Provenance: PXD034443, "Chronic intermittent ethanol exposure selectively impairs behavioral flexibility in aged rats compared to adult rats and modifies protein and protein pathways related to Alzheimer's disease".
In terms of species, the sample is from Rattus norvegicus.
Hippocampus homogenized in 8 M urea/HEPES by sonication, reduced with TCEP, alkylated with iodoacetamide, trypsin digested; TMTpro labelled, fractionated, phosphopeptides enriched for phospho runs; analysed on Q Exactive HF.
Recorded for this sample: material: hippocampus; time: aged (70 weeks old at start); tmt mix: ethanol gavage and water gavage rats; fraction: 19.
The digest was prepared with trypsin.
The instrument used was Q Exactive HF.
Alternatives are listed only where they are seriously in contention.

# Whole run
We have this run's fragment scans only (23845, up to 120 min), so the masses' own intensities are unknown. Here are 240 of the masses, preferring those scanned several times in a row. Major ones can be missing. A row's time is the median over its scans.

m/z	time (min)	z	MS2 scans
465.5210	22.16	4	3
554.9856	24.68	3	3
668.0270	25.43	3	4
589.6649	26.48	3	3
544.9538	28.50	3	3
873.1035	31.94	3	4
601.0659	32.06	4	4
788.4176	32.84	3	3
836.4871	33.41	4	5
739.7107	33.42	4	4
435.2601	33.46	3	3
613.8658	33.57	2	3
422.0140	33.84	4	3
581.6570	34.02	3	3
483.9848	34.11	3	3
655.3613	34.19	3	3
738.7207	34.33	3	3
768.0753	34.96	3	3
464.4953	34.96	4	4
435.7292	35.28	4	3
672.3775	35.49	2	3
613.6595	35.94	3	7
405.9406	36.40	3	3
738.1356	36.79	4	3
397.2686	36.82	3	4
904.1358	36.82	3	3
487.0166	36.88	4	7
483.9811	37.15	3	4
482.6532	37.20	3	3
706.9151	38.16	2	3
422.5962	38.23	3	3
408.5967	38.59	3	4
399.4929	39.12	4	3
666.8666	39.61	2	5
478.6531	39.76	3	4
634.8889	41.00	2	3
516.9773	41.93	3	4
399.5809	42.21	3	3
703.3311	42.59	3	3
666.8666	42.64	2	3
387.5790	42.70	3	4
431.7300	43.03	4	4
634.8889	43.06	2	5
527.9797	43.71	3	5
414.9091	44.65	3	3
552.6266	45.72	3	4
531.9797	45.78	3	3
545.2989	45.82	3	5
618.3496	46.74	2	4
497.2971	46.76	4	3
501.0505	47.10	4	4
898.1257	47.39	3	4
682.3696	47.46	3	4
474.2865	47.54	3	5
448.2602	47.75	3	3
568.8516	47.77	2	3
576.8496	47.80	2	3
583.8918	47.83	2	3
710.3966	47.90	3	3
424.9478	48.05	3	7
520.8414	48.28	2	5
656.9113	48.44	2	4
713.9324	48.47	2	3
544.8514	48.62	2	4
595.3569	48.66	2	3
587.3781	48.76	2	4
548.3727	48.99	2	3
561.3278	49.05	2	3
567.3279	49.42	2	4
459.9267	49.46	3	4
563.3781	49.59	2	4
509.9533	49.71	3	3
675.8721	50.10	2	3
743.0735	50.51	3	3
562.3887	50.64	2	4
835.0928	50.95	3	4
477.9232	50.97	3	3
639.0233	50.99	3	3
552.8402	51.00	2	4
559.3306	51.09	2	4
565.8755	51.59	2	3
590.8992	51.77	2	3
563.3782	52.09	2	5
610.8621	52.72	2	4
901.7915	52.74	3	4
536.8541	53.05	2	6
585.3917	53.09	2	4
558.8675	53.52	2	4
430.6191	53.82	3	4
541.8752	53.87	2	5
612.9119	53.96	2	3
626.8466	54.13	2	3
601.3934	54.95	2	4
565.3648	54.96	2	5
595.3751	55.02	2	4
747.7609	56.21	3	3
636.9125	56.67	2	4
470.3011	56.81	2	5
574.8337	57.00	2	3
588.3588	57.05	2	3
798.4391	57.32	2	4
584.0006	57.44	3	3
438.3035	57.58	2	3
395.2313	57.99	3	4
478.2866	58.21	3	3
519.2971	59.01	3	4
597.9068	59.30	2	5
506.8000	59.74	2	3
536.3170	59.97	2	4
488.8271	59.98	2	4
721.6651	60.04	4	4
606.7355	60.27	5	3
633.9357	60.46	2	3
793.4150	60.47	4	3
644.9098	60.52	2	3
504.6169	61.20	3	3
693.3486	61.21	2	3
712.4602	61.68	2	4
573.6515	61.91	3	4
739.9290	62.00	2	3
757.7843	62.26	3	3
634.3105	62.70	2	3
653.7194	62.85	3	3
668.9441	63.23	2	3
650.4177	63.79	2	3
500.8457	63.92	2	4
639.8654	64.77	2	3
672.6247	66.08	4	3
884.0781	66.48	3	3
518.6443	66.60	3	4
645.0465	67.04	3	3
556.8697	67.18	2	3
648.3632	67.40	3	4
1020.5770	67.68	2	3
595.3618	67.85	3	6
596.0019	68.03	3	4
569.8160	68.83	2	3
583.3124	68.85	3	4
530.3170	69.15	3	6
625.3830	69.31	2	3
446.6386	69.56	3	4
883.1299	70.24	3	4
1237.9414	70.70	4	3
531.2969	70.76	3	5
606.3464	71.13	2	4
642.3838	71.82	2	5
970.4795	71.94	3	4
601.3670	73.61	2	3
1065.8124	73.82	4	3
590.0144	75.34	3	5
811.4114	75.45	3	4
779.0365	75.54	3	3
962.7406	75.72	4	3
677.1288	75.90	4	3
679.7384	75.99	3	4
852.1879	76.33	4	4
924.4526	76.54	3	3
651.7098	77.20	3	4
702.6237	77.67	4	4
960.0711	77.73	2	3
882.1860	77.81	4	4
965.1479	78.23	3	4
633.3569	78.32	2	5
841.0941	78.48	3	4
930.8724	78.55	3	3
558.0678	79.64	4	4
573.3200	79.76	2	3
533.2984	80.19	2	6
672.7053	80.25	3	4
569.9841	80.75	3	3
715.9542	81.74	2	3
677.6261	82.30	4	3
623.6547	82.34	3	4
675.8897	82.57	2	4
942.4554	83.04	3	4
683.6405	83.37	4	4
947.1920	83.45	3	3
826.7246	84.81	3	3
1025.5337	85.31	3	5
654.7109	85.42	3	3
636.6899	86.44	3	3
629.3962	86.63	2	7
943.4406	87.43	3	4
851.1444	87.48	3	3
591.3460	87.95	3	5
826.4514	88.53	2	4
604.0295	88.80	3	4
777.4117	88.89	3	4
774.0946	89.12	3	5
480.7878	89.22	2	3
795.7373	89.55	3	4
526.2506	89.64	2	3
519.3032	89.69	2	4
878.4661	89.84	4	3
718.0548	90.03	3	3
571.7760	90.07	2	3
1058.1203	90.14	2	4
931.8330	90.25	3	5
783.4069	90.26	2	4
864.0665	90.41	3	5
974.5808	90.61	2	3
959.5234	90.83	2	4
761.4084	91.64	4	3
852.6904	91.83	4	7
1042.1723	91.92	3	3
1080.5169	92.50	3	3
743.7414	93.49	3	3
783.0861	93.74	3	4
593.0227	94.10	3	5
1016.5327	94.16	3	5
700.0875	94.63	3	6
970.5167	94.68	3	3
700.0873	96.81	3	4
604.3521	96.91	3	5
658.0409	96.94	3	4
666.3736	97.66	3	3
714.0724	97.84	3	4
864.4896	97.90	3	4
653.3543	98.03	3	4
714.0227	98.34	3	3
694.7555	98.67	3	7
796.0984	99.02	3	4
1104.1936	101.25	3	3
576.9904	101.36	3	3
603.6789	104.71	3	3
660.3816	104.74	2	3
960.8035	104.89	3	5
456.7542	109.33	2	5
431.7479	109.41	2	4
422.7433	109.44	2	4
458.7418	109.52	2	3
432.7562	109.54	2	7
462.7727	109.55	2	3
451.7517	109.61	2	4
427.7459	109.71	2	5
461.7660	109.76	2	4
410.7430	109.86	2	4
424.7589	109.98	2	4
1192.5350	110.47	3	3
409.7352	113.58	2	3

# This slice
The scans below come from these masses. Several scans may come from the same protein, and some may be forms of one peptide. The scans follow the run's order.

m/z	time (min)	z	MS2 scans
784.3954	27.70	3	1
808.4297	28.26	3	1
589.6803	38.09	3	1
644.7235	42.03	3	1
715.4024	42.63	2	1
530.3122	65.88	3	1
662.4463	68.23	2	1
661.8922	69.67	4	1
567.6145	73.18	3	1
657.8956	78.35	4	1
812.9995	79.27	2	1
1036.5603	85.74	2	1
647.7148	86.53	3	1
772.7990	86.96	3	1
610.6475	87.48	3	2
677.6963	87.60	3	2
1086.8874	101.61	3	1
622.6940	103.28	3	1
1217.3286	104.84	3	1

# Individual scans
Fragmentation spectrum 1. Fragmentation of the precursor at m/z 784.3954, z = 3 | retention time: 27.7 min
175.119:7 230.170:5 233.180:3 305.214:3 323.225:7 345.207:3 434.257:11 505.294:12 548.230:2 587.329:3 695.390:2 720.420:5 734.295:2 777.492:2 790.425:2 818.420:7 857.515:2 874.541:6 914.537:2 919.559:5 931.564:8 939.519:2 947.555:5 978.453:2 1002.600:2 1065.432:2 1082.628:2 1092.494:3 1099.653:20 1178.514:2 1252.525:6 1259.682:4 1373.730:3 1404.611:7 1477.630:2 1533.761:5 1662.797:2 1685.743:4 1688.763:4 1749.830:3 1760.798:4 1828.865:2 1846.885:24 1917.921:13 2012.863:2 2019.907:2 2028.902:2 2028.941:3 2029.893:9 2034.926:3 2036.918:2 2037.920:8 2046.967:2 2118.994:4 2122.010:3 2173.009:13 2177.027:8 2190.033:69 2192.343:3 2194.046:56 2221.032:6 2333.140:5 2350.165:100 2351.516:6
Candidates:
1. [+304.2071]-EAPSEC[+57.0215]NC[+57.0215]PAGPP[+15.9949]GK[+304.2071]R, leaning
Ion assignments:
175.119 7 y(1)
230.170 5 unassigned
233.180 3 unassigned
305.214 3 cleaved tag
323.225 7 unassigned
345.207 3 unassigned
434.257 11 b(1)
505.294 12 b(2)
548.230 2 unassigned
587.329 3 unassigned
695.390 2 unassigned
720.420 5 unassigned
734.295 2 unassigned
777.492 2 y(4)
790.425 2 a(5)
818.420 7 b(5)
857.515 2 y(5)-NH3
874.541 6 y(5)
914.537 2 y(6)-NH3
919.559 5 unassigned
931.564 8 y(6)
939.519 2 unassigned
947.555 5 unassigned
978.453 2 b(6)
1002.600 2 y(7)
1065.432 2 unassigned
1082.628 2 y(8)-NH3
1092.494 3 b(7)
1099.653 20 y(8)
1178.514 2 unassigned
1252.525 6 b(8)
1259.682 4 y(9)
1373.730 3 y(10)
1404.611 7 unassigned
1477.630 2 b(11)
1533.761 5 y(11)
1662.797 2 y(12)
1685.743 4 unassigned
1688.763 4 unassigned
1749.830 3 y(13)
1760.798 4 unassigned
1828.865 2 y(14)-H2O
1846.885 24 y(14)
1917.921 13 y(15)
2012.863 2 unassigned
2019.907 2 unassigned
2028.902 2 unassigned
2028.941 3 unassigned
2029.893 9 unassigned
2034.926 3 unassigned
2036.918 2 unassigned
2037.920 8 unassigned
2046.967 2 unassigned
2118.994 4 unassigned
2122.010 3 unassigned
2173.009 13 unassigned
2177.027 8 unassigned
2190.033 69 unassigned
2192.343 3 unassigned
2194.046 56 unassigned
2221.032 6 unassigned
2333.140 5 unassigned
2350.165 100 unassigned
2351.516 6 unassigned

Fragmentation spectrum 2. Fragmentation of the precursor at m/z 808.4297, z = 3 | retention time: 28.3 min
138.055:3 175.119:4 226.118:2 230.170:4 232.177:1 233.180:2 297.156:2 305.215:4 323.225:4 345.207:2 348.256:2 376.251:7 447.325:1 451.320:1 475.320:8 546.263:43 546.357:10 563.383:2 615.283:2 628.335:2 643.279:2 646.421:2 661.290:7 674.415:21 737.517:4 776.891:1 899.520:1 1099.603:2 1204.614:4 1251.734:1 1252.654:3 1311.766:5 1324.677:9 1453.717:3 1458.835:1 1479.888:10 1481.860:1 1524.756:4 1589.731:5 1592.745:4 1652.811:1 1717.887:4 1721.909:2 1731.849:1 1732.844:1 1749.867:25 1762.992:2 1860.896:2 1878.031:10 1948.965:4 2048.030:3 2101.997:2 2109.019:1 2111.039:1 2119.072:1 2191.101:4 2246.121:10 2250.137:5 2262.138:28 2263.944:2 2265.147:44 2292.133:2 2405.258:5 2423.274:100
Candidates:
1. [+304.2071]-AVAQPQAEGSSK[+304.2071]DGQGER, confident
Ion assignments:
138.055 3 unassigned
175.119 4 y(1)
226.118 2 unassigned
230.170 4 unassigned
232.177 1 unassigned
233.180 2 unassigned
297.156 2 internal-AQP
305.215 4 cleaved tag
323.225 4 unassigned
345.207 2 unassigned
348.256 2 a(1)
376.251 7 b(1)
447.325 1 a(2)
451.320 1 unassigned
475.320 8 b(2)
546.263 43 y(5)
546.357 10 b(3)
563.383 2 unassigned
615.283 2 unassigned
628.335 2 unassigned
643.279 2 y(6)-H2O
646.421 2 a(4)
661.290 7 y(6)
674.415 21 b(4)
737.517 4 unassigned
776.891 1 unassigned
899.520 1 b(6)
1099.603 2 b(8)
1204.614 4 unassigned
1251.734 1 unassigned
1252.654 3 unassigned
1311.766 5 unassigned
1324.677 9 y(10)
1453.717 3 y(11)
1458.835 1 unassigned
1479.888 10 unassigned
1481.860 1 unassigned
1524.756 4 y(12)
1589.731 5 unassigned
1592.745 4 unassigned
1652.811 1 y(13)
1717.887 4 unassigned
1721.909 2 unassigned
1731.849 1 y(14)-H2O
1732.844 1 y(14)-NH3
1749.867 25 y(14)
1762.992 2 b(12)
1860.896 2 y(15)-NH3
1878.031 10 b(13)
1948.965 4 y(16)
2048.030 3 y(17)
2101.997 2 unassigned
2109.019 1 unassigned
2111.039 1 unassigned
2119.072 1 unassigned
2191.101 4 unassigned
2246.121 10 unassigned
2250.137 5 unassigned
2262.138 28 unassigned
2263.944 2 unassigned
2265.147 44 unassigned
2292.133 2 unassigned
2405.258 5 unassigned
2423.274 100 precursor

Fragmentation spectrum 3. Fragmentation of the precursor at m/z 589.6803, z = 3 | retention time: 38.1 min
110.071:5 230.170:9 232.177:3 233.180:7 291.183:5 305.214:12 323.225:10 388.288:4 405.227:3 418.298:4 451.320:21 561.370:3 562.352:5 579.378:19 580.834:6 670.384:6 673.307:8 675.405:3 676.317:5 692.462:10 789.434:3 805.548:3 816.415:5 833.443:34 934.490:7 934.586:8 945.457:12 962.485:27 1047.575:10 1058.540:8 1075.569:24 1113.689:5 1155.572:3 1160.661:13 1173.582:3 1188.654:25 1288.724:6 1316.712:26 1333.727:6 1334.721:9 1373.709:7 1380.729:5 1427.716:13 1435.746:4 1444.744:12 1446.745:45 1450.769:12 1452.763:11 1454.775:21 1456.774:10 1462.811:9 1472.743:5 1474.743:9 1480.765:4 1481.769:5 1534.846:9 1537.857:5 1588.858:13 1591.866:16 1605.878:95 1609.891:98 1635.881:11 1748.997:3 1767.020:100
Candidates:
1. [+304.2071]-QREDELIQK[+304.2071], confident
Ion assignments:
110.071 5 unassigned
230.170 9 unassigned
232.177 3 unassigned
233.180 7 unassigned
291.183 5 unassigned
305.214 12 cleaved tag
323.225 10 unassigned
388.288 4 unassigned
405.227 3 unassigned
418.298 4 unassigned
451.320 21 y(1)
561.370 3 y(2)-H2O
562.352 5 y(2)-NH3
579.378 19 y(2)
580.834 6 unassigned
670.384 6 unassigned
673.307 8 unassigned
675.405 3 unassigned
676.317 5 unassigned
692.462 10 y(3)
789.434 3 unassigned
805.548 3 y(4)
816.415 5 b(4)-NH3
833.443 34 b(4)
934.490 7 a(5)
934.586 8 y(5)
945.457 12 b(5)-NH3
962.485 27 b(5)
1047.575 10 a(6)
1058.540 8 b(6)-NH3
1075.569 24 b(6)
1113.689 5 unassigned
1155.572 3 unassigned
1160.661 13 a(7)
1173.582 3 unassigned
1188.654 25 b(7)
1288.724 6 a(8)
1316.712 26 b(8)
1333.727 6 unassigned
1334.721 9 unassigned
1373.709 7 unassigned
1380.729 5 unassigned
1427.716 13 unassigned
1435.746 4 unassigned
1444.744 12 unassigned
1446.745 45 unassigned
1450.769 12 unassigned
1452.763 11 unassigned
1454.775 21 unassigned
1456.774 10 unassigned
1462.811 9 unassigned
1472.743 5 unassigned
1474.743 9 unassigned
1480.765 4 unassigned
1481.769 5 unassigned
1534.846 9 unassigned
1537.857 5 unassigned
1588.858 13 unassigned
1591.866 16 unassigned
1605.878 95 unassigned
1609.891 98 unassigned
1635.881 11 unassigned
1748.997 3 unassigned
1767.020 100 precursor

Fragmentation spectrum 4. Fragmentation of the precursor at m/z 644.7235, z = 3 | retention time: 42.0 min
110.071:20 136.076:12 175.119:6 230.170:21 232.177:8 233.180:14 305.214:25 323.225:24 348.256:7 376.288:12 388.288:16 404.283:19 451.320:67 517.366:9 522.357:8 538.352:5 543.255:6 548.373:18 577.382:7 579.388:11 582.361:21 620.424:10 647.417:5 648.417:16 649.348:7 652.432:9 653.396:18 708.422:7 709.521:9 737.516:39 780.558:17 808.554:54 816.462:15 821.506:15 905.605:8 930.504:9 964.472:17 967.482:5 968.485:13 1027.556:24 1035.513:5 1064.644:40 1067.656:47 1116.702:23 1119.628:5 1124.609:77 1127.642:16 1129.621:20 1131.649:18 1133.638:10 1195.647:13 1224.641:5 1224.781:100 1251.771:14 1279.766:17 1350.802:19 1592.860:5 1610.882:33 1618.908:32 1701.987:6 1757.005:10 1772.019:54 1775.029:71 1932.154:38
Candidates:
1. [+304.2071]-K[+304.2071]APPNYAMK[+304.2071], confident
Ion assignments:
110.071 20 unassigned
136.076 12 immonium Y
175.119 6 unassigned
230.170 21 unassigned
232.177 8 unassigned
233.180 14 unassigned
305.214 25 cleaved tag
323.225 24 unassigned
348.256 7 unassigned
376.288 12 unassigned
388.288 16 unassigned
404.283 19 unassigned
451.320 67 y(1)
517.366 9 unassigned
522.357 8 unassigned
538.352 5 unassigned
543.255 6 internal-PPNYA
548.373 18 unassigned
577.382 7 unassigned
579.388 11 unassigned
582.361 21 y(2)
620.424 10 unassigned
647.417 5 unassigned
648.417 16 unassigned
649.348 7 unassigned
652.432 9 unassigned
653.396 18 y(3)
708.422 7 unassigned
709.521 9 a(1)
737.516 39 b(1)
780.558 17 a(2)
808.554 54 b(2)
816.462 15 y(4)
821.506 15 unassigned
905.605 8 b(3)
930.504 9 y(5)
964.472 17 unassigned
967.482 5 unassigned
968.485 13 unassigned
1027.556 24 y(6)
1035.513 5 unassigned
1064.644 40 unassigned
1067.656 47 unassigned
1116.702 23 b(5)
1119.628 5 unassigned
1124.609 77 y(7)
1127.642 16 unassigned
1129.621 20 unassigned
1131.649 18 unassigned
1133.638 10 unassigned
1195.647 13 y(8)
1224.641 5 unassigned
1224.781 100 unassigned
1251.771 14 a(6)
1279.766 17 b(6)
1350.802 19 b(7)
1592.860 5 unassigned
1610.882 33 unassigned
1618.908 32 unassigned
1701.987 6 unassigned
1757.005 10 unassigned
1772.019 54 unassigned
1775.029 71 unassigned
1932.154 38 precursor

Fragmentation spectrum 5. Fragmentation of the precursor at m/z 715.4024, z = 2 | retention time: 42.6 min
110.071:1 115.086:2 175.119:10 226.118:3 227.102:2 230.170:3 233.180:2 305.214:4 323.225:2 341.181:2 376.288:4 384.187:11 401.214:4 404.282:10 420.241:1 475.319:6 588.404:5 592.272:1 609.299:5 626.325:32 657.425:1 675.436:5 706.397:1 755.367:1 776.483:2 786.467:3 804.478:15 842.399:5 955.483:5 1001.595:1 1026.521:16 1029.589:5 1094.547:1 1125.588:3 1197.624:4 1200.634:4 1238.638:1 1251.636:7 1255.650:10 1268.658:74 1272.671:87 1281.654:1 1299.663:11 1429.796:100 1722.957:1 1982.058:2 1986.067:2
Candidates:
1. [+304.2071]-VALSEPQPER, confident
Ion assignments:
110.071 1 unassigned
115.086 2 unassigned
175.119 10 y(1)
226.118 3 unassigned
227.102 2 unassigned
230.170 3 unassigned
233.180 2 unassigned
305.214 4 cleaved tag
323.225 2 unassigned
341.181 2 unassigned
376.288 4 a(1)
384.187 11 y(3)-NH3
401.214 4 y(3)
404.282 10 b(1)
420.241 1 unassigned
475.319 6 b(2)
588.404 5 b(3)
592.272 1 unassigned
609.299 5 y(5)-NH3
626.325 32 y(5)
657.425 1 b(4)-H2O
675.436 5 b(4)
706.397 1 precursor-H2O^2+
755.367 1 y(6)
776.483 2 a(5)
786.467 3 b(5)-H2O
804.478 15 b(5)
842.399 5 y(7)
955.483 5 y(8)
1001.595 1 a(7)
1026.521 16 y(9)
1029.589 5 b(7)
1094.547 1 unassigned
1125.588 3 unassigned
1197.624 4 unassigned
1200.634 4 unassigned
1238.638 1 unassigned
1251.636 7 unassigned
1255.650 10 unassigned
1268.658 74 unassigned
1272.671 87 unassigned
1281.654 1 unassigned
1299.663 11 unassigned
1429.796 100 precursor
1722.957 1 unassigned
1982.058 2 unassigned
1986.067 2 unassigned

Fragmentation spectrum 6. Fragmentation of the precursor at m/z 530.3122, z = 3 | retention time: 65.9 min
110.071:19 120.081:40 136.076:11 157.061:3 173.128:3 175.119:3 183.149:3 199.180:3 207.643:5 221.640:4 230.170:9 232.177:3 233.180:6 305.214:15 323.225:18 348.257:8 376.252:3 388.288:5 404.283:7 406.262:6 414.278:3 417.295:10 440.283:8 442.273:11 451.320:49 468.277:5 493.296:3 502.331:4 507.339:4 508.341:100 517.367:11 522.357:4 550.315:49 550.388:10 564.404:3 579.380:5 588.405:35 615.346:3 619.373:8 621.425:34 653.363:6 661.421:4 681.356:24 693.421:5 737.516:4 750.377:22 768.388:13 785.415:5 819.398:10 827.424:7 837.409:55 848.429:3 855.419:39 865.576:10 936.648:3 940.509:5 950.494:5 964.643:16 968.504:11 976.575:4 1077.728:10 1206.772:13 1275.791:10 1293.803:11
Candidates:
1. [+304.2071]-TSGMSSLLGK[+304.2071], confident
Ion assignments:
110.071 19 unassigned
120.081 40 unassigned
136.076 11 unassigned
157.061 3 unassigned
173.128 3 unassigned
175.119 3 unassigned
183.149 3 unassigned
199.180 3 unassigned
207.643 5 unassigned
221.640 4 unassigned
230.170 9 unassigned
232.177 3 unassigned
233.180 6 unassigned
305.214 15 cleaved tag
323.225 18 unassigned
348.257 8 unassigned
376.252 3 unassigned
388.288 5 unassigned
404.283 7 unassigned
406.262 6 b(1)
414.278 3 unassigned
417.295 10 unassigned
440.283 8 unassigned
442.273 11 unassigned
451.320 49 y(1)
468.277 5 unassigned
493.296 3 b(2)
502.331 4 unassigned
507.339 4 unassigned
508.341 100 y(2)
517.367 11 unassigned
522.357 4 unassigned
550.315 49 b(3)
550.388 10 unassigned
564.404 3 unassigned
579.380 5 unassigned
588.405 35 unassigned
615.346 3 unassigned
619.373 8 unassigned
621.425 34 y(3)
653.363 6 a(4)
661.421 4 unassigned
681.356 24 b(4)
693.421 5 unassigned
737.516 4 unassigned
750.377 22 b(5)-H2O
768.388 13 b(5)
785.415 5 unassigned
819.398 10 unassigned
827.424 7 a(6)
837.409 55 b(6)-H2O
848.429 3 unassigned
855.419 39 b(6)
865.576 10 unassigned
936.648 3 unassigned
940.509 5 a(7)
950.494 5 b(7)-H2O
964.643 16 unassigned
968.504 11 b(7)
976.575 4 unassigned
1077.728 10 unassigned
1206.772 13 unassigned
1275.791 10 unassigned
1293.803 11 unassigned

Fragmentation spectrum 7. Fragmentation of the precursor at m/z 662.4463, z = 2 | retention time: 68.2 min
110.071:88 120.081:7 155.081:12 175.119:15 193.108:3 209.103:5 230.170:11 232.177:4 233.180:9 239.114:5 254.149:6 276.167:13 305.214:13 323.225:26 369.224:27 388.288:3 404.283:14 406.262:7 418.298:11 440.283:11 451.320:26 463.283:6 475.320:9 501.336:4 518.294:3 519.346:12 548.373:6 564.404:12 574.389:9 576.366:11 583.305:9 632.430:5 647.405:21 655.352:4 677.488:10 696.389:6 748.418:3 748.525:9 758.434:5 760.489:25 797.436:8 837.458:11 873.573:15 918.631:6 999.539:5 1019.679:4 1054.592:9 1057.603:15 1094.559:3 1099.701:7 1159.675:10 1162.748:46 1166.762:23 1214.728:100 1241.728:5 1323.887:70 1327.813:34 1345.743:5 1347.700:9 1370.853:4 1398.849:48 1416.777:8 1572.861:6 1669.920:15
Candidates:
1. [+304.2071]-TGLALIK[+304.2071], confident
Ion assignments:
110.071 88 unassigned
120.081 7 unassigned
155.081 12 unassigned
175.119 15 unassigned
193.108 3 unassigned
209.103 5 unassigned
230.170 11 unassigned
232.177 4 unassigned
233.180 9 unassigned
239.114 5 unassigned
254.149 6 unassigned
276.167 13 unassigned
305.214 13 cleaved tag
323.225 26 unassigned
369.224 27 unassigned
388.288 3 unassigned
404.283 14 unassigned
406.262 7 b(1)
418.298 11 unassigned
440.283 11 unassigned
451.320 26 y(1)
463.283 6 b(2)
475.320 9 unassigned
501.336 4 unassigned
518.294 3 unassigned
519.346 12 unassigned
548.373 6 a(3)
564.404 12 y(2)
574.389 9 unassigned
576.366 11 b(3)
583.305 9 unassigned
632.430 5 unassigned
647.405 21 b(4)
655.352 4 unassigned
677.488 10 y(3)
696.389 6 unassigned
748.418 3 unassigned
748.525 9 y(4)
758.434 5 unassigned
760.489 25 b(5)
797.436 8 unassigned
837.458 11 unassigned
873.573 15 b(6)
918.631 6 y(6)
999.539 5 unassigned
1019.679 4 unassigned
1054.592 9 unassigned
1057.603 15 unassigned
1094.559 3 unassigned
1099.701 7 unassigned
1159.675 10 unassigned
1162.748 46 unassigned
1166.762 23 unassigned
1214.728 100 unassigned
1241.728 5 unassigned
1323.887 70 precursor
1327.813 34 unassigned
1345.743 5 unassigned
1347.700 9 unassigned
1370.853 4 unassigned
1398.849 48 unassigned
1416.777 8 unassigned
1572.861 6 unassigned
1669.920 15 unassigned

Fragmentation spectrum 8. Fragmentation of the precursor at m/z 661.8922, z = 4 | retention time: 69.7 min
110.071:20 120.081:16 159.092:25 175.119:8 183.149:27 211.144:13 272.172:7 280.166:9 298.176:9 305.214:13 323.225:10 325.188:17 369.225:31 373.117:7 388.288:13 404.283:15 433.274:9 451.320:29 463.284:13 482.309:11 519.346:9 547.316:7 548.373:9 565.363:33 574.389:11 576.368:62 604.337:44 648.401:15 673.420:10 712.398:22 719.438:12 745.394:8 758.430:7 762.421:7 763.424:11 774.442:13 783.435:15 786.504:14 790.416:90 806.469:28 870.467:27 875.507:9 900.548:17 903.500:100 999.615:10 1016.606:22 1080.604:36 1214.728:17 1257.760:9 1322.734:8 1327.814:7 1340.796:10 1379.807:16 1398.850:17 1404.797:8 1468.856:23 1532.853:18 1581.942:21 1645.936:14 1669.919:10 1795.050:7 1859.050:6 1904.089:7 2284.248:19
Candidates:
1. [+304.2071]-GTLPLNVIQM[+15.9949]SQQK[+304.2071]PLPR, confident
Ion assignments:
110.071 20 unassigned
120.081 16 unassigned
159.092 25 unassigned
175.119 8 y(1)
183.149 27 unassigned
211.144 13 unassigned
272.172 7 y(2)
280.166 9 unassigned
298.176 9 unassigned
305.214 13 cleaved tag
323.225 10 unassigned
325.188 17 unassigned
369.225 31 unassigned
373.117 7 unassigned
388.288 13 unassigned
404.283 15 unassigned
433.274 9 unassigned
451.320 29 unassigned
463.284 13 b(2)
482.309 11 y(4)
519.346 9 unassigned
547.316 7 unassigned
548.373 9 a(3)
565.363 33 unassigned
574.389 11 unassigned
576.368 62 b(3)
604.337 44 unassigned
648.401 15 unassigned
673.420 10 b(4)
712.398 22 unassigned
719.438 12 unassigned
745.394 8 unassigned
758.430 7 unassigned
762.421 7 unassigned
763.424 11 unassigned
774.442 13 unassigned
783.435 15 unassigned
786.504 14 b(5)
790.416 90 unassigned
806.469 28 unassigned
870.467 27 unassigned
875.507 9 unassigned
900.548 17 b(6)
903.500 100 unassigned
999.615 10 b(7)
1016.606 22 unassigned
1080.604 36 unassigned
1214.728 17 unassigned
1257.760 9 y(8)
1322.734 8 unassigned
1327.814 7 unassigned
1340.796 10 y(9)-CH4SO
1379.807 16 unassigned
1398.850 17 unassigned
1404.797 8 y(9)
1468.856 23 y(10)-CH4SO
1532.853 18 y(10)
1581.942 21 y(11)-CH4SO
1645.936 14 y(11)
1669.919 10 unassigned
1795.050 7 y(13)-CH4SO
1859.050 6 y(13)
1904.089 7 unassigned
2284.248 19 unassigned

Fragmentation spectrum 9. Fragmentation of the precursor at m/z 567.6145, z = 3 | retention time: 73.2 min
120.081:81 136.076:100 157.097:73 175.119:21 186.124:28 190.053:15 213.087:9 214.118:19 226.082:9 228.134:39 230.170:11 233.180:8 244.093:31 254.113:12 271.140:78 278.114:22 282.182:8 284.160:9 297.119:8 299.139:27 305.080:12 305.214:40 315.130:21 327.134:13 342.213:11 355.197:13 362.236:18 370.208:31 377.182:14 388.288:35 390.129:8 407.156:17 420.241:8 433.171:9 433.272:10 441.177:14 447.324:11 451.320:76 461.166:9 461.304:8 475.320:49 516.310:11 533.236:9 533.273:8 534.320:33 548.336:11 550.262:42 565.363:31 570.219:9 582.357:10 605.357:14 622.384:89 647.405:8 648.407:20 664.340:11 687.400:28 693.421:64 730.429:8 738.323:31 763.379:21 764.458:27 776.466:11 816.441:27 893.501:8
Candidates:
1. [+304.2071]-GLPDEFGMPYDR, confident
Ion assignments:
120.081 81 immonium F
136.076 100 immonium Y
157.097 73 unassigned
175.119 21 y(1)
186.124 28 unassigned
190.053 15 unassigned
213.087 9 unassigned
214.118 19 unassigned
226.082 9 unassigned
228.134 39 unassigned
230.170 11 unassigned
233.180 8 unassigned
244.093 31 unassigned
254.113 12 unassigned
271.140 78 unassigned
278.114 22 unassigned
282.182 8 unassigned
284.160 9 unassigned
297.119 8 unassigned
299.139 27 unassigned
305.080 12 unassigned
305.214 40 cleaved tag
315.130 21 unassigned
327.134 13 unassigned
342.213 11 unassigned
355.197 13 unassigned
362.236 18 b(1)
370.208 31 unassigned
377.182 14 unassigned
388.288 35 unassigned
390.129 8 unassigned
407.156 17 unassigned
420.241 8 unassigned
433.171 9 unassigned
433.272 10 unassigned
441.177 14 unassigned
447.324 11 a(2)
451.320 76 unassigned
461.166 9 unassigned
461.304 8 unassigned
475.320 49 b(2)
516.310 11 unassigned
533.236 9 y(4)-NH3
533.273 8 unassigned
534.320 33 unassigned
548.336 11 unassigned
550.262 42 y(4)
565.363 31 unassigned
570.219 9 unassigned
582.357 10 unassigned
605.357 14 unassigned
622.384 89 unassigned
647.405 8 unassigned
648.407 20 unassigned
664.340 11 unassigned
687.400 28 b(4)
693.421 64 unassigned
730.429 8 unassigned
738.323 31 y(6)
763.379 21 unassigned
764.458 27 unassigned
776.466 11 unassigned
816.441 27 b(5)
893.501 8 unassigned

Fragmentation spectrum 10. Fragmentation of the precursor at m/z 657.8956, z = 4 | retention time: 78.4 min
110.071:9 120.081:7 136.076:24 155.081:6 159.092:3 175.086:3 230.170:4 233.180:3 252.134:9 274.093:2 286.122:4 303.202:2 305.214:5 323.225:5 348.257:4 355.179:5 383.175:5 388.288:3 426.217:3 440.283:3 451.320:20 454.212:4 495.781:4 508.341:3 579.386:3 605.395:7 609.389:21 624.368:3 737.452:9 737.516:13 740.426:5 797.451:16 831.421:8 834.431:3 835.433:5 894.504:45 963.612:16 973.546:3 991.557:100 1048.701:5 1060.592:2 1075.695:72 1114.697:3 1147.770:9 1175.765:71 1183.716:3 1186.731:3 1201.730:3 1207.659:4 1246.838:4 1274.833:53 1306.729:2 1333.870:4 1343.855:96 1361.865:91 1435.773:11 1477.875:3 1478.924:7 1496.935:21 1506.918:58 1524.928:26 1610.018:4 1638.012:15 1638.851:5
Candidates:
1. [+304.2071]-K[+304.2071]PELVVSYLPPGMASK[+304.2071], confident
Ion assignments:
110.071 9 unassigned
120.081 7 unassigned
136.076 24 immonium Y
155.081 6 internal-PG
159.092 3 unassigned
175.086 3 unassigned
230.170 4 unassigned
233.180 3 unassigned
252.134 9 internal-PPG
274.093 2 unassigned
286.122 4 internal-PGM
303.202 2 unassigned
305.214 5 cleaved tag
323.225 5 unassigned
348.257 4 unassigned
355.179 5 unassigned
383.175 5 internal-PPGM
388.288 3 unassigned
426.217 3 unassigned
440.283 3 unassigned
451.320 20 y(1)
454.212 4 internal-PPGMA
495.781 4 unassigned
508.341 3 unassigned
579.386 3 b(5)-H2O^2+
605.395 7 unassigned
609.389 21 y(3)
624.368 3 unassigned
737.452 9 unassigned
737.516 13 b(1)
740.426 5 y(4)
797.451 16 y(5)
831.421 8 unassigned
834.431 3 unassigned
835.433 5 unassigned
894.504 45 y(6)
963.612 16 b(3)
973.546 3 y(7)-H2O
991.557 100 y(7)
1048.701 5 unassigned
1060.592 2 unassigned
1075.695 72 unassigned
1114.697 3 unassigned
1147.770 9 a(5)
1175.765 71 b(5)
1183.716 3 unassigned
1186.731 3 unassigned
1201.730 3 unassigned
1207.659 4 unassigned
1246.838 4 a(6)
1274.833 53 b(6)
1306.729 2 unassigned
1333.870 4 a(7)
1343.855 96 b(7)-H2O
1361.865 91 b(7)
1435.773 11 unassigned
1477.875 3 unassigned
1478.924 7 unassigned
1496.935 21 a(8)
1506.918 58 b(8)-H2O
1524.928 26 b(8)
1610.018 4 a(9)
1638.012 15 b(9)
1638.851 5 unassigned

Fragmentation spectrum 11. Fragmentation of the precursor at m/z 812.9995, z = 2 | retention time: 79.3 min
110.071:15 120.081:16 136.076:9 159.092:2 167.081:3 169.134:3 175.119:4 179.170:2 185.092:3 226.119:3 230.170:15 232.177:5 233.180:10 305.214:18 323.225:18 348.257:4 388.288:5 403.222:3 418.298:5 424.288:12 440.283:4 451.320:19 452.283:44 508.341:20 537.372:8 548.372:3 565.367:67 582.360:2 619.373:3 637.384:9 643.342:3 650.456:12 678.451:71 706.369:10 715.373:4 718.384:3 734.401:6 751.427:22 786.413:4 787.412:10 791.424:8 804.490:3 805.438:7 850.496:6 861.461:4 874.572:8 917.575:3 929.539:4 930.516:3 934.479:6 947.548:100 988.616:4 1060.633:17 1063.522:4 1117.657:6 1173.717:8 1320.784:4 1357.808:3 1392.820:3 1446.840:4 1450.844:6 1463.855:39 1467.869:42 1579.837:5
Candidates:
1. [+304.2071]-FLLPVNEGK[+304.2071], confident
Ion assignments:
110.071 15 unassigned
120.081 16 immonium F
136.076 9 unassigned
159.092 2 unassigned
167.081 3 unassigned
169.134 3 unassigned
175.119 4 unassigned
179.170 2 unassigned
185.092 3 unassigned
226.119 3 unassigned
230.170 15 unassigned
232.177 5 unassigned
233.180 10 unassigned
305.214 18 cleaved tag
323.225 18 unassigned
348.257 4 unassigned
388.288 5 unassigned
403.222 3 unassigned
418.298 5 unassigned
424.288 12 a(1)
440.283 4 unassigned
451.320 19 y(1)
452.283 44 b(1)
508.341 20 y(2)
537.372 8 a(2)
548.372 3 unassigned
565.367 67 b(2)
582.360 2 unassigned
619.373 3 y(3)-H2O
637.384 9 y(3)
643.342 3 unassigned
650.456 12 a(3)
678.451 71 b(3)
706.369 10 unassigned
715.373 4 unassigned
718.384 3 unassigned
734.401 6 y(4)-NH3
751.427 22 y(4)
786.413 4 unassigned
787.412 10 unassigned
791.424 8 unassigned
804.490 3 precursor-NH3^2+
805.438 7 unassigned
850.496 6 y(5)
861.461 4 unassigned
874.572 8 b(5)
917.575 3 unassigned
929.539 4 y(6)-H2O
930.516 3 y(6)-NH3
934.479 6 unassigned
947.548 100 y(6)
988.616 4 b(6)
1060.633 17 y(7)
1063.522 4 unassigned
1117.657 6 b(7)
1173.717 8 y(8)
1320.784 4 unassigned
1357.808 3 unassigned
1392.820 3 unassigned
1446.840 4 unassigned
1450.844 6 unassigned
1463.855 39 unassigned
1467.869 42 unassigned
1579.837 5 unassigned

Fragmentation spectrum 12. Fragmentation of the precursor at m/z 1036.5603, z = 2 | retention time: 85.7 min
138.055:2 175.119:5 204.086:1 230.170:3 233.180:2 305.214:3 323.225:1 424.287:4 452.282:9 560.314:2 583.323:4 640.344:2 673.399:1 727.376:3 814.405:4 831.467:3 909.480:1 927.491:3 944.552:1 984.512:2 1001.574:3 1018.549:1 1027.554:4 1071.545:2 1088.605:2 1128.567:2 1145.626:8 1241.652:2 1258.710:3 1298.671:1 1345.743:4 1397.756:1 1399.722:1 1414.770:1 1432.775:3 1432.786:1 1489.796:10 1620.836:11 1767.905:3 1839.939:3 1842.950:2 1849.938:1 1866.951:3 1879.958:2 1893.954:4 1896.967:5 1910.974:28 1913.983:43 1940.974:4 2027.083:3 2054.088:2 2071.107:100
Candidates:
1. [+304.2071]-FMGSSLGSGLGTLGNTIR, confident
Ion assignments:
138.055 2 unassigned
175.119 5 y(1)
204.086 1 unassigned
230.170 3 unassigned
233.180 2 unassigned
305.214 3 cleaved tag
323.225 1 unassigned
424.287 4 a(1)
452.282 9 b(1)
560.314 2 y(5)
583.323 4 b(2)
640.344 2 b(3)
673.399 1 y(6)
727.376 3 b(4)
814.405 4 b(5)
831.467 3 y(8)
909.480 1 b(6)-H2O
927.491 3 b(6)
944.552 1 y(9)
984.512 2 b(7)
1001.574 3 y(10)
1018.549 1 unassigned
1027.554 4 precursor-H2O^2+
1071.545 2 b(8)
1088.605 2 y(11)
1128.567 2 b(9)
1145.626 8 y(12)
1241.652 2 b(10)
1258.710 3 y(13)
1298.671 1 b(11)
1345.743 4 y(14)
1397.756 1 unassigned
1399.722 1 b(12)
1414.770 1 y(15)-H2O
1432.775 3 y(15)
1432.786 1 unassigned
1489.796 10 y(16)
1620.836 11 y(17)
1767.905 3 b(16)-NH3
1839.939 3 unassigned
1842.950 2 unassigned
1849.938 1 unassigned
1866.951 3 unassigned
1879.958 2 unassigned
1893.954 4 unassigned
1896.967 5 unassigned
1910.974 28 unassigned
1913.983 43 unassigned
1940.974 4 unassigned
2027.083 3 unassigned
2054.088 2 unassigned
2071.107 100 unassigned

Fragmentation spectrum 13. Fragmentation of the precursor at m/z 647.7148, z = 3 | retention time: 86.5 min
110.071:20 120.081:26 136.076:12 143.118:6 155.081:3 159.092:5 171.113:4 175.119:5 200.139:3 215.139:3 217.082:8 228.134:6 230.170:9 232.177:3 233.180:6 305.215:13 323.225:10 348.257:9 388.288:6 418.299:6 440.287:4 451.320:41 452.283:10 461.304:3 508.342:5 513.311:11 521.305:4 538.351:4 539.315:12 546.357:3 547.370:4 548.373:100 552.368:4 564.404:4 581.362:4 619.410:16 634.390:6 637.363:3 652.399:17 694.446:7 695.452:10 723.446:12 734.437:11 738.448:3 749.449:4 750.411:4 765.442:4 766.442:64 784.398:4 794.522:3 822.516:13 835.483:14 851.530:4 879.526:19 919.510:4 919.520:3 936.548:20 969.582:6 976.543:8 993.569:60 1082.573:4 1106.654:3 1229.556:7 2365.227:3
Candidates:
1. [+304.2071]-FSLNLGGITDAPK[+304.2071], confident
Ion assignments:
110.071 20 unassigned
120.081 26 immonium F
136.076 12 unassigned
143.118 6 internal-LG-CO
155.081 3 unassigned
159.092 5 unassigned
171.113 4 internal-LG
175.119 5 unassigned
200.139 3 internal-LN-CO
215.139 3 internal-IT
217.082 8 internal-TD
228.134 6 internal-LN
230.170 9 unassigned
232.177 3 unassigned
233.180 6 unassigned
305.215 13 cleaved tag
323.225 10 unassigned
348.257 9 unassigned
388.288 6 unassigned
418.299 6 unassigned
440.287 4 unassigned
451.320 41 y(1)
452.283 10 b(1)
461.304 3 unassigned
508.342 5 unassigned
513.311 11 unassigned
521.305 4 b(2)-H2O
538.351 4 unassigned
539.315 12 b(2)
546.357 3 unassigned
547.370 4 unassigned
548.373 100 y(2)
552.368 4 unassigned
564.404 4 unassigned
581.362 4 unassigned
619.410 16 y(3)
634.390 6 b(3)-H2O
637.363 3 unassigned
652.399 17 b(3)
694.446 7 unassigned
695.452 10 unassigned
723.446 12 unassigned
734.437 11 y(4)
738.448 3 a(4)
749.449 4 unassigned
750.411 4 unassigned
765.442 4 unassigned
766.442 64 b(4)
784.398 4 unassigned
794.522 3 unassigned
822.516 13 unassigned
835.483 14 y(5)
851.530 4 a(5)
879.526 19 b(5)
919.510 4 unassigned
919.520 3 b(6)-NH3
936.548 20 b(6)
969.582 6 unassigned
976.543 8 b(7)-NH3
993.569 60 b(7)
1082.573 4 unassigned
1106.654 3 b(8)
1229.556 7 unassigned
2365.227 3 unassigned

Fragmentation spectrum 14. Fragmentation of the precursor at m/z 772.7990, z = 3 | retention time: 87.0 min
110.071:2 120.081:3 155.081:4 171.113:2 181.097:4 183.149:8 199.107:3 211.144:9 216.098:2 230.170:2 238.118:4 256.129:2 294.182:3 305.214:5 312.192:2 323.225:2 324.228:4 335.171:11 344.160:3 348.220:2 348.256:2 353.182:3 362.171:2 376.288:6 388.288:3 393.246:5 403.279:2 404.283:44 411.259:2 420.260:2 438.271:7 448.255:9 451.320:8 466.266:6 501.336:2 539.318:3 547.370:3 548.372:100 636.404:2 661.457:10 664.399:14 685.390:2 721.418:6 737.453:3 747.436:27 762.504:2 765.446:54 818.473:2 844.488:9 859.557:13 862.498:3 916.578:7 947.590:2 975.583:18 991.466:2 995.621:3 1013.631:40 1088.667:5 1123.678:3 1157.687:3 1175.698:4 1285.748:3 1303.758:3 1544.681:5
Candidates:
1. [+304.2071]-VPYTPLLSQPGPTLPK[+304.2071], confident
Ion assignments:
110.071 2 unassigned
120.081 3 unassigned
155.081 4 internal-PG
171.113 2 internal-TP-CO
181.097 4 internal-TP-H2O
183.149 8 internal-PL-CO
199.107 3 internal-TP
211.144 9 internal-PL
216.098 2 internal-SQ
230.170 2 unassigned
238.118 4 internal-GPT-H2O
256.129 2 internal-GPT
294.182 3 internal-TPL-H2O
305.214 5 cleaved tag
312.192 2 internal-TPL
323.225 2 unassigned
324.228 4 internal-PLL
335.171 11 unassigned
344.160 3 internal-PYT-H2O
348.220 2 unassigned
348.256 2 unassigned
353.182 3 internal-PGPT
362.171 2 internal-PYT
376.288 6 a(1)
388.288 3 unassigned
393.246 5 unassigned
403.279 2 unassigned
404.283 44 b(1)
411.259 2 internal-PLLS
420.260 2 unassigned
438.271 7 unassigned
448.255 9 unassigned
451.320 8 y(1)
466.266 6 internal-PGPTL
501.336 2 b(2)
539.318 3 internal-PLLSQ
547.370 3 unassigned
548.372 100 y(2)
636.404 2 a(3)
661.457 10 y(3)
664.399 14 b(3)
685.390 2 internal-PYTPLL
721.418 6 unassigned
737.453 3 a(4)
747.436 27 b(4)-H2O
762.504 2 y(4)
765.446 54 b(4)
818.473 2 unassigned
844.488 9 b(5)-H2O
859.557 13 y(5)
862.498 3 b(5)
916.578 7 y(6)
947.590 2 a(6)
975.583 18 b(6)
991.466 2 unassigned
995.621 3 y(7)-H2O
1013.631 40 y(7)
1088.667 5 b(7)
1123.678 3 y(8)-H2O
1157.687 3 b(8)-H2O
1175.698 4 b(8)
1285.748 3 b(9)-H2O
1303.758 3 b(9)
1544.681 5 unassigned

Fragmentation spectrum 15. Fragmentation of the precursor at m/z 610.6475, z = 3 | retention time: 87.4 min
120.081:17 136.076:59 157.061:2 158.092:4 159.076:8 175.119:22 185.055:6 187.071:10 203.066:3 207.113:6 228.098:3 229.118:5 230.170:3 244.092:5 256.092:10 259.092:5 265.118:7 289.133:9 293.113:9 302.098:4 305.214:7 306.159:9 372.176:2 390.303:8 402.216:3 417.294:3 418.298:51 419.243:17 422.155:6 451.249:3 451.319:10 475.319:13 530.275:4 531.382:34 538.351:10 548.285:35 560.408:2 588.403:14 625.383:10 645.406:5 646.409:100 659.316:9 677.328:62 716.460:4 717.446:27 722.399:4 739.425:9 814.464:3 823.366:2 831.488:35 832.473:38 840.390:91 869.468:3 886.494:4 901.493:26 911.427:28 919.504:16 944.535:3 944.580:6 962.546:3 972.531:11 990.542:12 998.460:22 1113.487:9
Candidates:
1. [+304.2071]-LLDADSAYEELMR, confident
Ion assignments:
120.081 17 unassigned
136.076 59 immonium Y
157.061 2 unassigned
158.092 4 y(1)-NH3
159.076 8 internal-SA
175.119 22 y(1)
185.055 6 internal-DS-H2O
187.071 10 internal-DA
203.066 3 internal-DS
207.113 6 unassigned
228.098 3 unassigned
229.118 5 internal-LD
230.170 3 unassigned
244.092 5 unassigned
256.092 10 unassigned
259.092 5 internal-EE
265.118 7 internal-YE-CO
289.133 9 y(2)-NH3
293.113 9 internal-YE
302.098 4 internal-DAD
305.214 7 cleaved tag
306.159 9 y(2)
372.176 2 internal-EEL
390.303 8 a(1)
402.216 3 y(3)-NH3
417.294 3 unassigned
418.298 51 b(1)
419.243 17 y(3)
422.155 6 internal-YEE
451.249 3 unassigned
451.319 10 unassigned
475.319 13 unassigned
530.275 4 y(4)-H2O
531.382 34 b(2)
538.351 10 unassigned
548.285 35 y(4)
560.408 2 unassigned
588.403 14 unassigned
625.383 10 unassigned
645.406 5 unassigned
646.409 100 b(3)
659.316 9 y(5)-H2O
677.328 62 y(5)
716.460 4 unassigned
717.446 27 b(4)
722.399 4 unassigned
739.425 9 unassigned
814.464 3 b(5)-H2O
823.366 2 y(6)-NH3
831.488 35 unassigned
832.473 38 b(5)
840.390 91 y(6)
869.468 3 unassigned
886.494 4 unassigned
901.493 26 b(6)-H2O
911.427 28 y(7)
919.504 16 b(6)
944.535 3 unassigned
944.580 6 unassigned
962.546 3 a(7)
972.531 11 b(7)-H2O
990.542 12 b(7)
998.460 22 y(8)
1113.487 9 y(9)

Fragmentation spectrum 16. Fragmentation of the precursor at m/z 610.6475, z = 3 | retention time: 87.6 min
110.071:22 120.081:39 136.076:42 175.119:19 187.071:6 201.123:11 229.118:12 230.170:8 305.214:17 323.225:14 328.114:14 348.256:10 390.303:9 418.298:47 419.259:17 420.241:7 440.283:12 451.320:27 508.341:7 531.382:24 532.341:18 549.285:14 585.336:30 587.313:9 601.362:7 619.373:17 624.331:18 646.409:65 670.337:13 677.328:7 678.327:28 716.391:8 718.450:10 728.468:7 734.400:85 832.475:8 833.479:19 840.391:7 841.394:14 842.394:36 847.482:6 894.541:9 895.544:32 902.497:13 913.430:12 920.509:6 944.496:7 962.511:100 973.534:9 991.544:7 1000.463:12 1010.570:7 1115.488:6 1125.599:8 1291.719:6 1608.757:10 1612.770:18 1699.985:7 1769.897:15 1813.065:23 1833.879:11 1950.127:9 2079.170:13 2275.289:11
Same precursor as scan 15 and at about the same time. The peaks in common include scan 15's b(1), b(2), b(3), b(5), y(1), y(5) and y(6).
Candidates:
1. [+304.2071]-LLDADSAYEELMR, confident
Ion assignments:
110.071 22 unassigned
120.081 39 unassigned
136.076 42 immonium Y
175.119 19 y(1)
187.071 6 unassigned
201.123 11 unassigned
229.118 12 unassigned
230.170 8 unassigned
305.214 17 cleaved tag
323.225 14 unassigned
328.114 14 unassigned
348.256 10 unassigned
390.303 9 a(1)
418.298 47 b(1)
419.259 17 unassigned
420.241 7 unassigned
440.283 12 unassigned
451.320 27 unassigned
508.341 7 unassigned
531.382 24 b(2)
532.341 18 unassigned
549.285 14 unassigned
585.336 30 unassigned
587.313 9 unassigned
601.362 7 unassigned
619.373 17 unassigned
624.331 18 unassigned
646.409 65 b(3)
670.337 13 unassigned
677.328 7 y(5)
678.327 28 unassigned
716.391 8 unassigned
718.450 10 unassigned
728.468 7 unassigned
734.400 85 unassigned
832.475 8 b(5)
833.479 19 unassigned
840.391 7 y(6)
841.394 14 unassigned
842.394 36 unassigned
847.482 6 unassigned
894.541 9 unassigned
895.544 32 unassigned
902.497 13 unassigned
913.430 12 unassigned
920.509 6 unassigned
944.496 7 unassigned
962.511 100 unassigned
973.534 9 unassigned
991.544 7 unassigned
1000.463 12 unassigned
1010.570 7 unassigned
1115.488 6 unassigned
1125.599 8 unassigned
1291.719 6 unassigned
1608.757 10 unassigned
1612.770 18 unassigned
1699.985 7 unassigned
1769.897 15 unassigned
1813.065 23 unassigned
1833.879 11 unassigned
1950.127 9 unassigned
2079.170 13 unassigned
2275.289 11 unassigned

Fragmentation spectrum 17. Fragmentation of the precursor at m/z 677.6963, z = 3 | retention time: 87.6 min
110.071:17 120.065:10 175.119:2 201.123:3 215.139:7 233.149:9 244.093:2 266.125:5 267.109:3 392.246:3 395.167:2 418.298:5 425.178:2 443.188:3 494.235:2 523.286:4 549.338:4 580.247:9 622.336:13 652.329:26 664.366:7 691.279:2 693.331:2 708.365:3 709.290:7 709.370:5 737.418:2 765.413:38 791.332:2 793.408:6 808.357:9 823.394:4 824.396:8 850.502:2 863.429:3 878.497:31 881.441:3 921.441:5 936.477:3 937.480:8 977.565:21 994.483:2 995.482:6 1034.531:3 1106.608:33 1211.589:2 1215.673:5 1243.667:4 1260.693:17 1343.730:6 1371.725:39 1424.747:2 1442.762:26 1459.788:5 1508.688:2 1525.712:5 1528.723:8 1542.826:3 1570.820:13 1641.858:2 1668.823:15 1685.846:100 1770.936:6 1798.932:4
Candidates:
1. [+304.2071]-SMELLVEHQAQDILT, confident
Ion assignments:
110.071 17 immonium H
120.065 10 y(1)
175.119 2 unassigned
201.123 3 unassigned
215.139 7 y(2)-H2O
233.149 9 y(2)
244.093 2 internal-QD
266.125 5 internal-HQ
267.109 3 internal-EH
392.246 3 b(1)
395.167 2 internal-EHQ
418.298 5 unassigned
425.178 2 unassigned
443.188 3 internal-QAQD
494.235 2 internal-VEHQ
523.286 4 b(2)
549.338 4 unassigned
580.247 9 unassigned
622.336 13 b(8)^2+
652.329 26 b(3)
664.366 7 unassigned
691.279 2 unassigned
693.331 2 unassigned
708.365 3 unassigned
709.290 7 unassigned
709.370 5 unassigned
737.418 2 a(4)
765.413 38 b(4)
791.332 2 unassigned
793.408 6 unassigned
808.357 9 unassigned
823.394 4 unassigned
824.396 8 unassigned
850.502 2 a(5)
863.429 3 unassigned
878.497 31 b(5)
881.441 3 unassigned
921.441 5 unassigned
936.477 3 unassigned
937.480 8 unassigned
977.565 21 b(6)
994.483 2 unassigned
995.482 6 unassigned
1034.531 3 unassigned
1106.608 33 b(7)
1211.589 2 unassigned
1215.673 5 a(8)
1243.667 4 b(8)
1260.693 17 unassigned
1343.730 6 a(9)
1371.725 39 b(9)
1424.747 2 b(10)-H2O
1442.762 26 b(10)
1459.788 5 unassigned
1508.688 2 unassigned
1525.712 5 unassigned
1528.723 8 unassigned
1542.826 3 a(11)
1570.820 13 b(11)
1641.858 2 unassigned
1668.823 15 b(12)-NH3
1685.846 100 b(12)
1770.936 6 a(13)
1798.932 4 b(13)

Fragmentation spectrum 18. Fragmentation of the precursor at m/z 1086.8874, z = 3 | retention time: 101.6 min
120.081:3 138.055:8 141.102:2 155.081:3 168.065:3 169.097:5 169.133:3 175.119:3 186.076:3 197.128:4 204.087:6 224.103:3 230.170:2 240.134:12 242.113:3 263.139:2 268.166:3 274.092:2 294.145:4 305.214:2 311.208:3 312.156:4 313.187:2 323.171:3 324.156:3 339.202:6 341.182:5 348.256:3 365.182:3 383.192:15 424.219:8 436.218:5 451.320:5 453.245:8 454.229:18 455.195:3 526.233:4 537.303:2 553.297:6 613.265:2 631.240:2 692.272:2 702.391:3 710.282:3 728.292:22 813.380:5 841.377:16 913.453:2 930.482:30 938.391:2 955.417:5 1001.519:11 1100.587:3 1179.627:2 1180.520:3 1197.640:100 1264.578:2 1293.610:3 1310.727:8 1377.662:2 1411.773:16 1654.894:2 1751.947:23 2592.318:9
Candidates:
1. [+42.0106]-ATPAAVNPPEMASDIPGSVTLPVAPMAATGQVR, fairly confident
Ion assignments:
120.081 3 unassigned
138.055 8 unassigned
141.102 2 internal-PA-CO
155.081 3 internal-PG
168.065 3 unassigned
169.097 5 internal-PA
169.133 3 internal-PV-CO
175.119 3 y(1)
186.076 3 unassigned
197.128 4 internal-PV
204.087 6 unassigned
224.103 3 internal-PGS-H2O
230.170 2 unassigned
240.134 12 internal-PAA
242.113 3 internal-PGS
263.139 2 unassigned
268.166 3 internal-IPG
274.092 2 unassigned
294.145 4 b(3)-H2O
305.214 2 unassigned
311.208 3 unassigned
312.156 4 b(3)
313.187 2 unassigned
323.171 3 unassigned
324.156 3 internal-PPE
339.202 6 internal-PAAV
341.182 5 internal-TPAA
348.256 3 unassigned
365.182 3 b(4)-H2O
383.192 15 b(4)
424.219 8 unassigned
436.218 5 b(5)-H2O
451.320 5 unassigned
453.245 8 internal-PAAVN
454.229 18 b(5)
455.195 3 internal-PPEM
526.233 4 internal-PPEMA
537.303 2 unassigned
553.297 6 b(6)
613.265 2 internal-PPEMAS
631.240 2 internal-PEMASD
692.272 2 unassigned
702.391 3 y(7)
710.282 3 unassigned
728.292 22 unassigned
813.380 5 unassigned
841.377 16 unassigned
913.453 2 y(9)-NH3
930.482 30 y(9)
938.391 2 unassigned
955.417 5 unassigned
1001.519 11 y(10)
1100.587 3 y(11)
1179.627 2 y(12)-H2O
1180.520 3 unassigned
1197.640 100 y(12)
1264.578 2 unassigned
1293.610 3 unassigned
1310.727 8 y(13)
1377.662 2 unassigned
1411.773 16 y(14)
1654.894 2 y(17)
1751.947 23 y(18)
2592.318 9 y(26)

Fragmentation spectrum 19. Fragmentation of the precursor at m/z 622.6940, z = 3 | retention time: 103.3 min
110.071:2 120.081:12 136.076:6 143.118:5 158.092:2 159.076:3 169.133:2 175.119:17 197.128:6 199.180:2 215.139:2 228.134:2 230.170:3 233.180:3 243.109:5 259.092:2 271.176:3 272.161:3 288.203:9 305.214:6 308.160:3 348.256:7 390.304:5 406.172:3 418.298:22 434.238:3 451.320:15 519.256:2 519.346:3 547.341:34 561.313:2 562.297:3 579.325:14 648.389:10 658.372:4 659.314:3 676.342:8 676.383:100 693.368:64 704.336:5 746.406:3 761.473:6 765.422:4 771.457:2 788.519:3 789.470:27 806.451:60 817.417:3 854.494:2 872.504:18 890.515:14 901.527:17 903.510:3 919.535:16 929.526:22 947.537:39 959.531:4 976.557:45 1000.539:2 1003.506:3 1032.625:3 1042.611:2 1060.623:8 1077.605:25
Candidates:
1. [+304.2071]-IEELTGLLNQYLR, confident
Ion assignments:
110.071 2 unassigned
120.081 12 unassigned
136.076 6 immonium Y
143.118 5 unassigned
158.092 2 y(1)-NH3
159.076 3 internal-TG
169.133 2 unassigned
175.119 17 y(1)
197.128 6 internal-LT-H2O
199.180 2 unassigned
215.139 2 internal-LT
228.134 2 internal-LN
230.170 3 unassigned
233.180 3 unassigned
243.109 5 internal-NQ
259.092 2 internal-EE
271.176 3 y(2)-NH3
272.161 3 internal-LTG
288.203 9 y(2)
305.214 6 cleaved tag
308.160 3 unassigned
348.256 7 unassigned
390.304 5 a(1)
406.172 3 internal-NQY
418.298 22 b(1)
434.238 3 y(3)-NH3
451.320 15 unassigned
519.256 2 internal-LNQY
519.346 3 a(2)
547.341 34 b(2)
561.313 2 y(4)-H2O
562.297 3 y(4)-NH3
579.325 14 y(4)
648.389 10 a(3)
658.372 4 b(3)-H2O
659.314 3 unassigned
676.342 8 y(5)-NH3
676.383 100 b(3)
693.368 64 y(5)
704.336 5 unassigned
746.406 3 unassigned
761.473 6 a(4)
765.422 4 unassigned
771.457 2 b(4)-H2O
788.519 3 unassigned
789.470 27 b(4)
806.451 60 y(6)
817.417 3 unassigned
854.494 2 unassigned
872.504 18 b(5)-H2O
890.515 14 b(5)
901.527 17 unassigned
903.510 3 unassigned
919.535 16 y(7)
929.526 22 b(6)-H2O
947.537 39 b(6)
959.531 4 y(8)-NH3
976.557 45 y(8)
1000.539 2 unassigned
1003.506 3 unassigned
1032.625 3 a(7)
1042.611 2 b(7)-H2O
1060.623 8 b(7)
1077.605 25 y(9)

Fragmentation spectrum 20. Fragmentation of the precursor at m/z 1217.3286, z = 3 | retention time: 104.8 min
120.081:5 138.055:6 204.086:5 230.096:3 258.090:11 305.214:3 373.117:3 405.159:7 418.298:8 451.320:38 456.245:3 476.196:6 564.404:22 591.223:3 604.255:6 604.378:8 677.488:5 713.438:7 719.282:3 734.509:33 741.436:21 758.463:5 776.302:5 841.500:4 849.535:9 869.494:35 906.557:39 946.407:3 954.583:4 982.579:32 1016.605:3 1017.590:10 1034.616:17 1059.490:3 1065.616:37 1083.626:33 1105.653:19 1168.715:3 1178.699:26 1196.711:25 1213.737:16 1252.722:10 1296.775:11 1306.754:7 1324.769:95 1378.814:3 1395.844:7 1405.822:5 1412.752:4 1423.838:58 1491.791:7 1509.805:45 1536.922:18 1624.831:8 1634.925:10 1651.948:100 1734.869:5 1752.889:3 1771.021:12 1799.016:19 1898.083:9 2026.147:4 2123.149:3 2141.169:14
Candidates:
1. [+304.2071]-LWHQLTLQVLDFVQDPC[+57.0215]FAQGDGLIK[+304.2071], confident
Ion assignments:
120.081 5 immonium F
138.055 6 unassigned
204.086 5 unassigned
230.096 3 internal-PC[+57.0215]-CO
258.090 11 internal-PC[+57.0215]
305.214 3 cleaved tag
373.117 3 internal-DPC[+57.0215]
405.159 7 internal-PC[+57.0215]F
418.298 8 b(1)
451.320 38 y(1)
456.245 3 internal-QVLD
476.196 6 internal-PC[+57.0215]FA
564.404 22 y(2)
591.223 3 unassigned
604.255 6 internal-PC[+57.0215]FAQ
604.378 8 b(2)
677.488 5 y(3)
713.438 7 a(3)
719.282 3 unassigned
734.509 33 y(4)
741.436 21 b(3)
758.463 5 unassigned
776.302 5 unassigned
841.500 4 a(4)
849.535 9 y(5)
869.494 35 b(4)
906.557 39 y(6)
946.407 3 unassigned
954.583 4 a(5)
982.579 32 b(5)
1016.605 3 y(7)-H2O
1017.590 10 y(7)-NH3
1034.616 17 y(7)
1059.490 3 unassigned
1065.616 37 b(6)-H2O
1083.626 33 b(6)
1105.653 19 y(8)
1168.715 3 a(7)
1178.699 26 b(7)-H2O
1196.711 25 b(7)
1213.737 16 unassigned
1252.722 10 y(9)
1296.775 11 a(8)
1306.754 7 b(8)-H2O
1324.769 95 b(8)
1378.814 3 unassigned
1395.844 7 a(9)
1405.822 5 b(9)-H2O
1412.752 4 y(10)
1423.838 58 b(9)
1491.791 7 y(11)-H2O
1509.805 45 y(11)
1536.922 18 b(10)
1624.831 8 y(12)
1634.925 10 b(11)-NH3
1651.948 100 b(11)
1734.869 5 y(13)-H2O
1752.889 3 y(13)
1771.021 12 a(12)
1799.016 19 b(12)
1898.083 9 b(13)
2026.147 4 b(14)
2123.149 3 b(15)-H2O
2141.169 14 b(15)

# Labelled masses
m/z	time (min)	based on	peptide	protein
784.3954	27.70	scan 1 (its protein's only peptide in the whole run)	[+304.2071]-EAPSEC[+57.0215]NC[+57.0215]PAGPP[+15.9949]GK[+304.2071]R (uncertain)	Col25a1, if the peptide is right (rests on one peptide)
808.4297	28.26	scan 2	[+304.2071]-AVAQPQAEGSSK[+304.2071]DGQGER	Pclo
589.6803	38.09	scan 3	[+304.2071]-QREDELIQK[+304.2071]	Bmerb1
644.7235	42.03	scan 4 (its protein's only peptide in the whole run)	[+304.2071]-K[+304.2071]APPNYAMK[+304.2071]	Rtf1 (rests on one peptide)
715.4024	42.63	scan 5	[+304.2071]-VALSEPQPER	Srrt
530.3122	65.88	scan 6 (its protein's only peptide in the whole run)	[+304.2071]-TSGMSSLLGK[+304.2071]	Cfdp1 (rests on one peptide)
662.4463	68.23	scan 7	[+304.2071]-TGLALIK[+304.2071]	Bmerb1
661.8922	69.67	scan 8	[+304.2071]-GTLPLNVIQM[+15.9949]SQQK[+304.2071]PLPR	Shisa6
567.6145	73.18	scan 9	[+304.2071]-GLPDEFGMPYDR	Shisa6
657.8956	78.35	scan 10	[+304.2071]-K[+304.2071]PELVVSYLPPGMASK[+304.2071]	Gtf2i
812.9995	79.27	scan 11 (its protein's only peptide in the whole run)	[+304.2071]-FLLPVNEGK[+304.2071]	Sbds (rests on one peptide)
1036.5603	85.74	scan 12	[+304.2071]-FMGSSLGSGLGTLGNTIR	Pclo
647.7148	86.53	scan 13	[+304.2071]-FSLNLGGITDAPK[+304.2071]	Pclo
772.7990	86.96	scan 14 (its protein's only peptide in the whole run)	[+304.2071]-VPYTPLLSQPGPTLPK[+304.2071]	Dcc (rests on one peptide)
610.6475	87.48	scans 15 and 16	[+304.2071]-LLDADSAYEELMR	Pclo
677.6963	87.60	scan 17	[+304.2071]-SMELLVEHQAQDILT	Psmd13
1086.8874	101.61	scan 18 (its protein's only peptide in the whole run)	[+42.0106]-ATPAAVNPPEMASDIPGSVTLPVAPMAATGQVR	Arnt2 (rests on one peptide)
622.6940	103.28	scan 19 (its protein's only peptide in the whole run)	[+304.2071]-IEELTGLLNQYLR	Ppfibp2 (rests on one peptide)
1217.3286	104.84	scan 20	[+304.2071]-LWHQLTLQVLDFVQDPC[+57.0215]FAQGDGLIK[+304.2071]	Psmd13

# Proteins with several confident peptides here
- Scans 2, 12, 13, 15 and 16: 4 peptides of Protein piccolo (Pclo, Q9JKS6). These scans cover residues 856-868, 1265-1282, 2005-2017 and 4201-4218 of its 5085 residues.
- Scans 3 and 7: 2 peptides of bMERB domain-containing protein 1 (Bmerb1, Q5FVJ5). These scans cover residues 110-118 and 186-192 of its 203 residues.
- Scans 8 and 9: 2 peptides of Shisa family member 6 (Shisa6, A0A8I6AEE6). These scans cover residues 392-409 and 430-441 of its 553 residues.
- Scans 17 and 20: 2 peptides of 26S proteasome non-ATPase regulatory subunit 13 (Psmd13, B0BN93). These scans cover residues 33-58 and 362-376 of its 376 residues.